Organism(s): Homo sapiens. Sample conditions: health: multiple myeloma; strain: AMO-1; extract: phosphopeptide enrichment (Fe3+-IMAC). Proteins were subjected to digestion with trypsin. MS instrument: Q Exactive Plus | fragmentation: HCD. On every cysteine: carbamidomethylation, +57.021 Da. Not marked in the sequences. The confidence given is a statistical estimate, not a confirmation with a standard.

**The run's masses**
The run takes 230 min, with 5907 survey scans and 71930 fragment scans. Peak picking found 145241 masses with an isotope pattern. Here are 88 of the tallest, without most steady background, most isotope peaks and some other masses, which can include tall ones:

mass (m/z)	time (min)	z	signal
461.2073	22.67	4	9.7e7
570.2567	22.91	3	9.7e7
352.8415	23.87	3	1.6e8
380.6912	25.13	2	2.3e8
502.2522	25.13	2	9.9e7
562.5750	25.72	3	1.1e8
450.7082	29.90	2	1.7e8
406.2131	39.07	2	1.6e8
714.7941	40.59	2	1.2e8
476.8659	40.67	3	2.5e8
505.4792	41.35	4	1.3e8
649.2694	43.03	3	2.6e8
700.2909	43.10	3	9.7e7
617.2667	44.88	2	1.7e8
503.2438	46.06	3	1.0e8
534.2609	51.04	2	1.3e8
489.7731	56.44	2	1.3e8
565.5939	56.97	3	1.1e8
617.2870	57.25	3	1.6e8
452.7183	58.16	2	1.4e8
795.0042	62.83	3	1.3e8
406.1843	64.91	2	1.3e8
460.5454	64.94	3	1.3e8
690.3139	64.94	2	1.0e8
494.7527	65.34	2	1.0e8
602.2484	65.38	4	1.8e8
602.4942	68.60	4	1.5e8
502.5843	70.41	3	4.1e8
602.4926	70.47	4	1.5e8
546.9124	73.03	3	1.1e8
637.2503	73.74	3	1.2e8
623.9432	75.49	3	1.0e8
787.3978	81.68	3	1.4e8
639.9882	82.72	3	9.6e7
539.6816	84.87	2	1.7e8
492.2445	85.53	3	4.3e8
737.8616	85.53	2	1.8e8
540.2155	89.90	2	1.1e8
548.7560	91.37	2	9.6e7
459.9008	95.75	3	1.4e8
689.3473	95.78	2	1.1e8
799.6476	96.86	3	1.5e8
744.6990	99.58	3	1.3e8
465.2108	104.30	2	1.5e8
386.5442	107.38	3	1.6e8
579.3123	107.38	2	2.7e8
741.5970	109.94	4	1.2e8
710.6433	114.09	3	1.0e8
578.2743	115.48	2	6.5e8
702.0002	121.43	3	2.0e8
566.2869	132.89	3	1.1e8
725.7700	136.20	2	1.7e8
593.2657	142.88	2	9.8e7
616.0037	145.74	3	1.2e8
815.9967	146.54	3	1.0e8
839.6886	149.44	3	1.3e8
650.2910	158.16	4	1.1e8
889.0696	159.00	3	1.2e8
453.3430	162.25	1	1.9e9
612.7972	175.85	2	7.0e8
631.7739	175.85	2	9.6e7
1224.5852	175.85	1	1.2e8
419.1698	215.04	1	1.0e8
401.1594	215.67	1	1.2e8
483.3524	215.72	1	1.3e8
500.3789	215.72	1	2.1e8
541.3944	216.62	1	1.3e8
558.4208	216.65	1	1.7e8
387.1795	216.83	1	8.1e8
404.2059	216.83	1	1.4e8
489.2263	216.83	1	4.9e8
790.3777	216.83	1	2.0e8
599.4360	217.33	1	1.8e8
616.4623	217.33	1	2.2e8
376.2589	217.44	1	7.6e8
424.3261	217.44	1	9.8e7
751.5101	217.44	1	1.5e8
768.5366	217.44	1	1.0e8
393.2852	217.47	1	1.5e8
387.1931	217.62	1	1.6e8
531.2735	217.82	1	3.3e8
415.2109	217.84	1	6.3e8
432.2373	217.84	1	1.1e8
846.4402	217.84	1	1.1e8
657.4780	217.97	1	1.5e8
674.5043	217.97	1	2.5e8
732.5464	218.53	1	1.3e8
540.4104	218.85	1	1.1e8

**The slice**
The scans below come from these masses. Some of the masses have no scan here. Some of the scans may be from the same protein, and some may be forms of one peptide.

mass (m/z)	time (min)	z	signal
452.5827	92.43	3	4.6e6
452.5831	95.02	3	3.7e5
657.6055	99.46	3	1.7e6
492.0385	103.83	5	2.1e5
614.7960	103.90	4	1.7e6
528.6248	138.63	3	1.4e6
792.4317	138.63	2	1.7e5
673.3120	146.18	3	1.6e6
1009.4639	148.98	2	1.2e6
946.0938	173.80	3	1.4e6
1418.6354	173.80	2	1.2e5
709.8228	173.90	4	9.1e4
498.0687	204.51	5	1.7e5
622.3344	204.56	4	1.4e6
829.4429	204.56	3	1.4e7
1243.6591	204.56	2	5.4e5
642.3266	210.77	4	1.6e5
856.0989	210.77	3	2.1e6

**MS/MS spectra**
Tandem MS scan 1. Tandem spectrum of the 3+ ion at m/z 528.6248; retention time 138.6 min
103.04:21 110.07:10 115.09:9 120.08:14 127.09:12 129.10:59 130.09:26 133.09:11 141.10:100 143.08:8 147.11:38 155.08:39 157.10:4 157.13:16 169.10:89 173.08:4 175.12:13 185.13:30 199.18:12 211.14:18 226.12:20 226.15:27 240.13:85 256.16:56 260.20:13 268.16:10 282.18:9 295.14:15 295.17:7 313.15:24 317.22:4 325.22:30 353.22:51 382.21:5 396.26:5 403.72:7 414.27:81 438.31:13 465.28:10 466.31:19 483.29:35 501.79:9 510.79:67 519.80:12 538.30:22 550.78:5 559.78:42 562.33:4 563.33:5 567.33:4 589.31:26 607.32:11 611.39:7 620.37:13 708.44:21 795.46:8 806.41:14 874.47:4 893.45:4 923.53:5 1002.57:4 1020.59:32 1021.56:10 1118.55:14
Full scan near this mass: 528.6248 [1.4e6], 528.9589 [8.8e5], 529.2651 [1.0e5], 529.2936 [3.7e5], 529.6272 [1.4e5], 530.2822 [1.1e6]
Candidate: PAALLPGASPKS[+79.9663]PGLK (0.99)
Source protein: CapZ-interacting protein (RCSD1, Q6JBY9)
Assigned peaks: int AA-CO at 115.09; int PG-CO at 127.09; y1-H2O at 129.10; y1-NH3 at 130.09; a2 at 141.10; int AA at 143.08; y1 at 147.11; int PG at 155.08; int AL-CO at 157.13; b2 at 169.10; int AL at 185.13; int LP at 211.14; int PGA at 226.12; int PK at 226.15; b3 at 240.13; int AAL at 256.16; y2 at 260.20; int LPG at 268.16; int PGAS at 313.15; y3 at 317.22; a4 at 325.22; b4 at 353.22; y4-H2O at 396.26; y7++ at 403.72; y4 at 414.27; y5-H3PO4 at 483.29; y11-H3PO4++ at 510.79; int PGASPK at 538.30; y11-H2O++ at 550.78; y11++ at 559.78; y12-H3PO4++ at 567.33; y12-H2O++ at 607.32; y6-H3PO4 at 611.39; b7 at 620.37; y7-H3PO4 at 708.44; y8-H3PO4 at 795.46; y7 at 806.41; y8 at 893.45; y10-H3PO4 at 923.53; y11-H3PO4 at 1020.59; y11 at 1118.55

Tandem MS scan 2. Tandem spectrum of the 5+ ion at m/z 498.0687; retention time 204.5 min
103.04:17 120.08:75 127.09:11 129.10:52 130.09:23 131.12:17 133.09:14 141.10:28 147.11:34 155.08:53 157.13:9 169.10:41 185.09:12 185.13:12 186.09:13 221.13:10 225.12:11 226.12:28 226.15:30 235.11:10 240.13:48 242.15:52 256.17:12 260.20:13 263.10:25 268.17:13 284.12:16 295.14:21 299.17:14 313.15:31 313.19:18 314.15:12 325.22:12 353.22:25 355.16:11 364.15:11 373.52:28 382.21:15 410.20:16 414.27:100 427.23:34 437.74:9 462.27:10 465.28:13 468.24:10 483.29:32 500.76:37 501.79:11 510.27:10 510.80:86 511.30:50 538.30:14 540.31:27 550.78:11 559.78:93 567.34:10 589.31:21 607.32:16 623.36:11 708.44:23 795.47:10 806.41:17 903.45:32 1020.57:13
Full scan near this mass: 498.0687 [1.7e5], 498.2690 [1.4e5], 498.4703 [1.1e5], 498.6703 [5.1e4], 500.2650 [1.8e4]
Compared with scan 1, the neutral mass is about 902.45 Da heavier. Shared peaks include that scan's y1, y2, y4, y7 and y11++.
Candidate: LQANLTFDPAALLPGASPKS[+79.9663]PGLK (0.98)
Source protein: CapZ-interacting protein (RCSD1, Q6JBY9)
Assigned peaks: imm. F at 120.08; int PG-CO at 127.09; y1-H2O at 129.10; y1-NH3 at 130.09; int PA-CO at 141.10; y1 at 147.11; int PG at 155.08; int AL-CO at 157.13; int PA at 169.10; int SP at 185.09; int AL at 185.13; int AN at 186.09; b2-NH3 at 225.12; int PGA at 226.12; int PK at 226.15; int FD-CO at 235.11; int PAA at 240.13; b2 at 242.15; int AAL at 256.17; y2 at 260.20; int FD at 263.10; int LPG at 268.17; int DPA at 284.12; int ANL at 299.17; int PGAS at 313.15; b3 at 313.19; int PAAL at 353.22; int DPAA at 355.16; int TFD at 364.15; y11+++ at 373.52; b4-NH3 at 410.20; y4 at 414.27; b4 at 427.23; y10-H3PO4++ at 462.27; y5-H3PO4 at 483.29; y11-H3PO4++ at 510.80; int PGASPK at 538.30; b5 at 540.31; y11-H2O++ at 550.78; y11++ at 559.78; y12-H3PO4++ at 567.34; y12-H2O++ at 607.32; b6-H2O at 623.36; y7-H3PO4 at 708.44; y8-H3PO4 at 795.47; y7 at 806.41; b8 at 903.45; y11-H3PO4 at 1020.57

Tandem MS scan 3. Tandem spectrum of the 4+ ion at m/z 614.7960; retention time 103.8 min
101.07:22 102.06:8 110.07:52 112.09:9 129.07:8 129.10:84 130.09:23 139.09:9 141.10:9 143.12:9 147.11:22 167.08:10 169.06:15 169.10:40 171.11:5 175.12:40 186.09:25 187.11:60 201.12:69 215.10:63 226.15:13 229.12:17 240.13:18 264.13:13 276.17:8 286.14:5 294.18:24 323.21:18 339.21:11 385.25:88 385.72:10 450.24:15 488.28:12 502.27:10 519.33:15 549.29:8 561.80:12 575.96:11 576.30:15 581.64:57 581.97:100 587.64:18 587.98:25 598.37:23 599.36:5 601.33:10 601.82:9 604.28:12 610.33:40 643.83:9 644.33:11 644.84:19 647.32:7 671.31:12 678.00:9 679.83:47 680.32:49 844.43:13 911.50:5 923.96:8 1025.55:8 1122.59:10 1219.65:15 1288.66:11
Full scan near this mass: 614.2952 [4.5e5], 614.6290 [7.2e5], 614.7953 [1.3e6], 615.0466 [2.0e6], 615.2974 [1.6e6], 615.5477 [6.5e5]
Candidate: VDLGQNGEEKS[+79.9663]PPNASHPPKFK (0.90)
Source protein: CapZ-interacting protein (RCSD1, Q6JBY9)
Assigned peaks: imm. Q at 101.07; imm. E at 102.06; imm. H at 110.07; y1-H2O at 129.10; y1-NH3 at 130.09; y1 at 147.11; a2 at 187.11; b2 at 215.10; y2-H2O at 276.17; int DLG at 286.14; y2 at 294.18; int PPK at 323.21; y4 at 519.33; y10++ at 561.80; y11-H2O++ at 601.33; y11-NH3++ at 601.82; int PPNASH at 604.28; y11++ at 610.33; y12-H3PO4++ at 644.84; y8 at 911.50; y9 at 1025.55; y11 at 1219.65; y12-H3PO4 at 1288.66

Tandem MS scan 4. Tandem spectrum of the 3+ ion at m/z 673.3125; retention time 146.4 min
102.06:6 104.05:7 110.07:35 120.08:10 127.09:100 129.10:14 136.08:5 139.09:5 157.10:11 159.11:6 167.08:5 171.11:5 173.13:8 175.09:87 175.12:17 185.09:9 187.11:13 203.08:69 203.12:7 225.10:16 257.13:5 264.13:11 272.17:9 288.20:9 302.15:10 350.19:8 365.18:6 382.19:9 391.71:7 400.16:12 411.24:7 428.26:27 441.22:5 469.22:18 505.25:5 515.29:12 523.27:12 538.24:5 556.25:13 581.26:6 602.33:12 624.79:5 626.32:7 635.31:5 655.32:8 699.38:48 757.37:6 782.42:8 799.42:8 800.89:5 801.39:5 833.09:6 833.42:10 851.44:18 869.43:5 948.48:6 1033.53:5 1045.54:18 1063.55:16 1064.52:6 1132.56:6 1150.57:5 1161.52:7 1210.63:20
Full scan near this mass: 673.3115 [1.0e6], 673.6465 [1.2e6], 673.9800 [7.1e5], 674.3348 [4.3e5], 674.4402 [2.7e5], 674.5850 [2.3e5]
Candidate: AMVSPFHSPPST[+79.9663]PSSPGVR (0.95)
Source protein: CapZ-interacting protein (RCSD1, Q6JBY9)
Assigned peaks: imm. M at 104.05; imm. H at 110.07; imm. F at 120.08; int GV-CO at 129.10; int GV at 157.10; int VS-CO at 159.11; int SP-H2O at 167.08; a2 at 175.09; y1 at 175.12; int SP at 185.09; int VS at 187.11; b2 at 203.08; int HS at 225.10; b3 at 302.15; y7++ at 350.19; int PFH at 382.19; y8-H3PO4++ at 391.71; y4-NH3 at 411.24; y4 at 428.26; int SPFH at 469.22; y5 at 515.29; y11++ at 581.26; y6 at 602.33; y7 at 699.38; y8-H3PO4 at 782.42; y11-H3PO4 at 1063.55; y11 at 1161.52

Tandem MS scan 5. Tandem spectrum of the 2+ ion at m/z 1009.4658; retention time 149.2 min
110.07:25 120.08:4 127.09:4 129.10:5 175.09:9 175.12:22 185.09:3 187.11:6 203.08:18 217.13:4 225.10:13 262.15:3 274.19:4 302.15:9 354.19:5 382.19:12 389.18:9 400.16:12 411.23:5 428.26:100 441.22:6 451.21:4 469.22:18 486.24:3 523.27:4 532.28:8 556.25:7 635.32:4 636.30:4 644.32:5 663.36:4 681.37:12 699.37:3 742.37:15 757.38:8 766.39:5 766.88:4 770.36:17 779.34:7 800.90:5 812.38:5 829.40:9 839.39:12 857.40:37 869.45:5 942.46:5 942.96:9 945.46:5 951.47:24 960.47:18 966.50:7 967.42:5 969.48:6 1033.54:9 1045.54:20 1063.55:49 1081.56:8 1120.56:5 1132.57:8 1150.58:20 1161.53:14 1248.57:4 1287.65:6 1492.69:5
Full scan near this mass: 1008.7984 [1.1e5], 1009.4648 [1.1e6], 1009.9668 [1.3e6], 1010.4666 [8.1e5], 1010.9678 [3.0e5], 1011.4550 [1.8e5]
The same neutral mass as scan 4, in a different charge state, but 3 min later. A modification may sit on another residue here, which would move the fragments between the two sites. Shared peaks include scan 4's b2, b3, y1, y4 and y11.
Candidate: AMVSPFHSPPSTPSS[+79.9663]PGVR (0.90)
Source protein: CapZ-interacting protein (RCSD1, Q6JBY9)
Assigned peaks: imm. H at 110.07; imm. F at 120.08; a2 at 175.09; y1 at 175.12; int SP at 185.09; int VS at 187.11; b2 at 203.08; int HS at 225.10; y2 at 274.19; b3 at 302.15; int PFH at 382.19; b4 at 389.18; y4-NH3 at 411.23; y4 at 428.26; int SPFH at 469.22; b5 at 486.24; y11-H3PO4++ at 532.28; y13-H3PO4++ at 644.32; y7-H3PO4 at 681.37; a7 at 742.37; y15-H3PO4++ at 766.39; b7 at 770.36; y7 at 779.34; a8 at 829.40; b8-H2O at 839.39; b8 at 857.40; y9-H3PO4 at 869.45; precursor-H3PO4++ at 960.47; y10-H3PO4 at 966.50; y9 at 967.42; y11-H3PO4 at 1063.55; y12-H3PO4 at 1150.58; y11 at 1161.53; y12 at 1248.57; y13-H3PO4 at 1287.65; b15-H3PO4 at 1492.69

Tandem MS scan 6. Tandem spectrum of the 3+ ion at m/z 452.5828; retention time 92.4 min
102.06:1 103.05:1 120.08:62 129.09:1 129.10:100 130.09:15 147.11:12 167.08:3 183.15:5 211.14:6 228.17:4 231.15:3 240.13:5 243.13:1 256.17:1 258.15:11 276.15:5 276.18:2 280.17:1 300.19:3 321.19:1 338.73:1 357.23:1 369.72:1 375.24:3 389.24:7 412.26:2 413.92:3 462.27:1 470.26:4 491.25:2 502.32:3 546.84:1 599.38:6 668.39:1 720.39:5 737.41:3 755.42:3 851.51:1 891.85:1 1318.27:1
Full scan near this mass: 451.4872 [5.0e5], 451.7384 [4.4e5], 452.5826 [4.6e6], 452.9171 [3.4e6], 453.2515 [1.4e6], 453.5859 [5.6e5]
Candidate: FKVKSS[+79.9663]PLIEK (0.75); or FKVKS[+79.9663]SPLIEK (0.20)
The fragments leave the site open.
Source protein: CapZ-interacting protein (RCSD1, Q6JBY9)
Assigned peaks (best match): imm. E at 102.06; imm. F at 120.08; y1-H2O at 129.10; y1-NH3 at 130.09; y1 at 147.11; int PL-CO at 183.15; int PL at 211.14; int KV at 228.17; int IE at 243.13; y2-H2O at 258.15; y2 at 276.15; b2 at 276.18; y5++ at 300.19; b3-H2O at 357.23; b3 at 375.24; y3 at 389.24; y8++ at 491.25; y4 at 502.32; y5 at 599.38; y6-H3PO4 at 668.39; y7-H3PO4 at 755.42

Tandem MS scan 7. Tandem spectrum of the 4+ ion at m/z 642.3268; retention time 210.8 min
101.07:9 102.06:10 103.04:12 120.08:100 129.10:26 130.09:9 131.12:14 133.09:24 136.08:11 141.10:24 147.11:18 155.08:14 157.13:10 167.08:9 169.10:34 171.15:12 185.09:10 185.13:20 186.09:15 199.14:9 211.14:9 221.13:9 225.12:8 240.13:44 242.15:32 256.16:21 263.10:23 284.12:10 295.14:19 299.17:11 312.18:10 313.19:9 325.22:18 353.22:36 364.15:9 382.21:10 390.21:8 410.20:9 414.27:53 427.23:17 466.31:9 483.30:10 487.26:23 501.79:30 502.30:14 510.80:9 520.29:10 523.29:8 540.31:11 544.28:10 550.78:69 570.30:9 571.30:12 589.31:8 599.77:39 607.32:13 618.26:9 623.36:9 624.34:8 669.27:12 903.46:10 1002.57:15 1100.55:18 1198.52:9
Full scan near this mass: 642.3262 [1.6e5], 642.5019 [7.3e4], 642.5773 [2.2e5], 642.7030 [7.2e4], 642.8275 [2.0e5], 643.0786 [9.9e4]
Against scan 2, this peptide measures about 79.97 Da heavier. Recurring here: that scan's b2, b3, b4, b5, b8, y1 and y4. Shifted by that mass, divided by the ion's charge: that scan's y11++ to 599.77.
Candidate: LQANLTFDPAALLPGAS[+79.9663]PKS[+79.9663]PGLK (0.90)
Source protein: CapZ-interacting protein (RCSD1, Q6JBY9)
Assigned peaks: imm. Q at 101.07; imm. F at 120.08; y1-H2O at 129.10; y1-NH3 at 130.09; int PA-CO at 141.10; y1 at 147.11; int PG at 155.08; int AL-CO at 157.13; int PA at 169.10; int AL at 185.13; int AN at 186.09; int LP at 211.14; b2-NH3 at 225.12; int PAA at 240.13; b2 at 242.15; int AAL at 256.16; int FD at 263.10; int DPA at 284.12; int ANL at 299.17; b3 at 313.19; int PAAL at 353.22; int TFD at 364.15; b4-NH3 at 410.20; y4 at 414.27; b4 at 427.23; y5-H3PO4 at 483.30; b5-NH3 at 523.29; b5 at 540.31; y11-H3PO4++ at 550.78; y11++ at 599.77; y12-H3PO4++ at 607.32; int PGAS[+79.9663]PK at 618.26; b6-H2O at 623.36; b6-NH3 at 624.34; b8 at 903.46; y11-H3PO4 at 1100.55; y11 at 1198.52

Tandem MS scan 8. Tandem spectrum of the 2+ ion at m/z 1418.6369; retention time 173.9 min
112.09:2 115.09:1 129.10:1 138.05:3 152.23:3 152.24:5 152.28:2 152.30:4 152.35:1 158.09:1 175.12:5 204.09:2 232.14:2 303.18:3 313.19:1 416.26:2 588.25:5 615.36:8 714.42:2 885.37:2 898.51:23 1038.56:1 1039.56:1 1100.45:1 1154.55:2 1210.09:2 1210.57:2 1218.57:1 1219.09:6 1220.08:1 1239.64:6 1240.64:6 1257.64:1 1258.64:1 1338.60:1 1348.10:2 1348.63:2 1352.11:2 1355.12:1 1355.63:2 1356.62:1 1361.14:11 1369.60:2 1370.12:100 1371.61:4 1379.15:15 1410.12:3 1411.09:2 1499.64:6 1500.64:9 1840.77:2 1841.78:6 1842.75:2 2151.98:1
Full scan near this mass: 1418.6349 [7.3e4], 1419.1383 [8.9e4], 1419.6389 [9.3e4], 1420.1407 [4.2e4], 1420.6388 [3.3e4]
Candidate: [+42.0106]-MEERPAETNANVDNSAS[+79.9663]PSVAQLAGR (0.90); or [+42.0106]-MEERPAETNANVDNS[+79.9663]ASPSVAQLAGR (0.05)
The fragments leave the site open.
Source protein: CapZ-interacting protein (RCSD1, Q6JBY9)
Assigned peaks (best match): imm. R-NH3 at 112.09; y1-NH3 at 158.09; y1 at 175.12; y2 at 232.14; y3 at 303.18; int AQL at 313.19; y4 at 416.26; b4 at 588.25; y6 at 615.36; y7 at 714.42; b7 at 885.37; y9 at 898.51; y11-H3PO4 at 1038.56; y11-H3PO4 M+1 at 1039.56; b9 at 1100.45; b23-H3PO4++ at 1218.57; y13-H3PO4 at 1239.64; y13-H3PO4 M+1 at 1240.64; precursor-NH3++ at 1410.12; b13 at 1499.64; b13 M+1 at 1500.64; b17-H3PO4 at 1840.77; y21 at 2151.98

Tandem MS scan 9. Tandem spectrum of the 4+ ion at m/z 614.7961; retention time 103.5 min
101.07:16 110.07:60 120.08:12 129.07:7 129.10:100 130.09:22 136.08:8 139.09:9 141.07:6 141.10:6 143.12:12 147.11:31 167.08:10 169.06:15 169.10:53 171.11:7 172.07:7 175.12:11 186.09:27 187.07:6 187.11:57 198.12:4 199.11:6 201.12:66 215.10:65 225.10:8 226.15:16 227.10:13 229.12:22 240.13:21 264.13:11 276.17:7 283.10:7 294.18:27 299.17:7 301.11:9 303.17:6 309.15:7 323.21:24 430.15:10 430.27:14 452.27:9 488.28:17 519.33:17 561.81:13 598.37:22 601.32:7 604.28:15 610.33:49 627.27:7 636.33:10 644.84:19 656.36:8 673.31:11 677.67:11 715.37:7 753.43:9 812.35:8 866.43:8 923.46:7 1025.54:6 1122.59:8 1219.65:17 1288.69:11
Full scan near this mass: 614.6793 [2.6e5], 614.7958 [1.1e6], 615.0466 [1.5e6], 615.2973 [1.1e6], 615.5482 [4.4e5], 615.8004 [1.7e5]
Same precursor as scan 3 and at about the same time. The peaks in common include scan 3's b2, y1, y2, y4, y10++, y11 and y11++.
Candidate: VDLGQNGEEKS[+79.9663]PPNASHPPKFK (0.99)
Source protein: CapZ-interacting protein (RCSD1, Q6JBY9)
Assigned peaks: imm. Q at 101.07; imm. H at 110.07; imm. F at 120.08; y1-H2O at 129.10; y1-NH3 at 130.09; y1 at 147.11; a2 at 187.11; b2 at 215.10; y2-H2O at 276.17; int NGE-H2O at 283.10; y2 at 294.18; int LGQ at 299.17; int NGE at 301.11; int PPN at 309.15; int PPK at 323.21; int NGEE at 430.15; y4 at 519.33; y10++ at 561.81; y11-H2O++ at 601.32; int PPNASH at 604.28; y11++ at 610.33; y12-H3PO4++ at 644.84; y6 at 753.43; y17-H3PO4++ at 923.46; y11 at 1219.65; y12-H3PO4 at 1288.69

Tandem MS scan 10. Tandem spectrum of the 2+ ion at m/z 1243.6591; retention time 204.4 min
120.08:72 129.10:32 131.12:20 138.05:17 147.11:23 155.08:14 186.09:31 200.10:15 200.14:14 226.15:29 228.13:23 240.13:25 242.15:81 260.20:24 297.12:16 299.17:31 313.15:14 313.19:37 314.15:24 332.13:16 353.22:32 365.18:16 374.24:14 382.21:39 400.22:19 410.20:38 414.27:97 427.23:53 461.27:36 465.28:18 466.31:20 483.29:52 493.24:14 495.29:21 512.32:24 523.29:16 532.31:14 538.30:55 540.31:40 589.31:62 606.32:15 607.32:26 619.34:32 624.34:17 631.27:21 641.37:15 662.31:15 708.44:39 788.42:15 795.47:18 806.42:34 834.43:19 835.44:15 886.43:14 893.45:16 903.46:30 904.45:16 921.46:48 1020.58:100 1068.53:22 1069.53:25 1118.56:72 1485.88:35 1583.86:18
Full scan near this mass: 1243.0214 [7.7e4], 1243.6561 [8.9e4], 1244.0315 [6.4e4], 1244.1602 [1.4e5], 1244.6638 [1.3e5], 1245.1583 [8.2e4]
The same neutral mass as scan 2, in a different charge state and at about the same time. The peaks in common include scan 2's b3, b4, b5, b8, y1, y2, y4 and y7.
Candidate: LQANLTFDPAALLPGASPKS[+79.9663]PGLK (0.99)
Source protein: CapZ-interacting protein (RCSD1, Q6JBY9)
Assigned peaks: imm. F at 120.08; y1-H2O at 129.10; y1 at 147.11; int PG at 155.08; int AN at 186.09; int QA at 200.10; int NL-CO at 200.14; int PK at 226.15; int NL at 228.13; int PAA at 240.13; b2 at 242.15; y2 at 260.20; int ANL at 299.17; int PGAS at 313.15; b3 at 313.19; int QAN at 314.15; int PAAL at 353.22; int ANLT at 400.22; b4-NH3 at 410.20; y4 at 414.27; b4 at 427.23; y5-H3PO4 at 483.29; a5 at 512.32; b5-NH3 at 523.29; int PGASPK at 538.30; b5 at 540.31; y12-H2O++ at 607.32; b6-NH3 at 624.34; b6 at 641.37; y7-H3PO4 at 708.44; y8-H3PO4 at 795.47; y7 at 806.42; b8-NH3 at 886.43; y8 at 893.45; b8 at 903.46; y11-H3PO4 at 1020.58; y11 at 1118.56; y16-H3PO4 at 1485.88; y16 at 1583.86

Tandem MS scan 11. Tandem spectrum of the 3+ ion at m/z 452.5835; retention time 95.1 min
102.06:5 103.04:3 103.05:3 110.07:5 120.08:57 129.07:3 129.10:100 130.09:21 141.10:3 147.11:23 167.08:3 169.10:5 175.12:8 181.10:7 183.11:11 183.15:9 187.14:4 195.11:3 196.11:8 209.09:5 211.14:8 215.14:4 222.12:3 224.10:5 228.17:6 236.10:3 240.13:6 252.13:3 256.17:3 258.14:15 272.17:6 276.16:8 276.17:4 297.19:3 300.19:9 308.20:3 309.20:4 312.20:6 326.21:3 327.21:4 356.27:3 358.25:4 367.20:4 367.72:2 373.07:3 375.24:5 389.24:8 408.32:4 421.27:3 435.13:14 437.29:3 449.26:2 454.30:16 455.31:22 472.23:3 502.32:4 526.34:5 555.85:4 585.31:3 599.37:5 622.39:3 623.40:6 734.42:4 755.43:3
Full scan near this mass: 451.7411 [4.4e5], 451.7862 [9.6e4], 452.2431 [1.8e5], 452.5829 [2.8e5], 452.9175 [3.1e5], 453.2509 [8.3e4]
Candidate: FKVKSS[+79.9663]PLIEK (0.70); or FKVKS[+79.9663]SPLIEK (0.30)
The fragments leave the site open.
Source protein: CapZ-interacting protein (RCSD1, Q6JBY9)
Assigned peaks (best match): imm. E at 102.06; imm. F at 120.08; y1-H2O at 129.10; y1-NH3 at 130.09; y1 at 147.11; y2-H2O at 258.14; y2 at 276.16; b2 at 276.17; y5++ at 300.19; int KVK at 356.27; b3 at 375.24; y3 at 389.24; y4 at 502.32; y10-H3PO4++ at 555.85; y5 at 599.37; y7-H3PO4 at 755.43

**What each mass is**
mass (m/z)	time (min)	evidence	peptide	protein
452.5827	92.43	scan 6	FKVKSS[+79.9663]PLIEK (site uncertain)	RCSD1
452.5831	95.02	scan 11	FKVKSS[+79.9663]PLIEK (site uncertain)	RCSD1
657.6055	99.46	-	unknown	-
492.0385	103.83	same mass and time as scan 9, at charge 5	VDLGQNGEEKS[+79.9663]PPNASHPPKFK	RCSD1
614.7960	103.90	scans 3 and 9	VDLGQNGEEKS[+79.9663]PPNASHPPKFK	RCSD1
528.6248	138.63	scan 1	PAALLPGASPKS[+79.9663]PGLK	RCSD1
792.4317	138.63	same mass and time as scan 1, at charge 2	PAALLPGASPKS[+79.9663]PGLK	RCSD1
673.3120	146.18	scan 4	AMVSPFHSPPST[+79.9663]PSSPGVR	RCSD1
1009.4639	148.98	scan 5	AMVSPFHSPPSTPSS[+79.9663]PGVR	RCSD1
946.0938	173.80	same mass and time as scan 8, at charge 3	[+42.0106]-MEERPAETNANVDNSAS[+79.9663]PSVAQLAGR (site uncertain)	RCSD1
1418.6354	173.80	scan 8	[+42.0106]-MEERPAETNANVDNSAS[+79.9663]PSVAQLAGR (site uncertain)	RCSD1
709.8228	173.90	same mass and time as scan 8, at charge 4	[+42.0106]-MEERPAETNANVDNSAS[+79.9663]PSVAQLAGR (site uncertain)	RCSD1
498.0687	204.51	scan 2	LQANLTFDPAALLPGASPKS[+79.9663]PGLK	RCSD1
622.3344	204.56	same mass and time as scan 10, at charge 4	LQANLTFDPAALLPGASPKS[+79.9663]PGLK	RCSD1
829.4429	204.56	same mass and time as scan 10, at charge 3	LQANLTFDPAALLPGASPKS[+79.9663]PGLK	RCSD1
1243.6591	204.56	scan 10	LQANLTFDPAALLPGASPKS[+79.9663]PGLK	RCSD1
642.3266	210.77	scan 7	LQANLTFDPAALLPGAS[+79.9663]PKS[+79.9663]PGLK	RCSD1
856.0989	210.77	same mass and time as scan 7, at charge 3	LQANLTFDPAALLPGAS[+79.9663]PKS[+79.9663]PGLK	RCSD1

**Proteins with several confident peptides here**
- Scans 1, 2, 3, 4, 5, 6, 7, 8, 9, 10 and 11: 6 peptides of CapZ-interacting protein (RCSD1, Q6JBY9). These scans cover residues 1-26 and 58-131 of its 416 residues.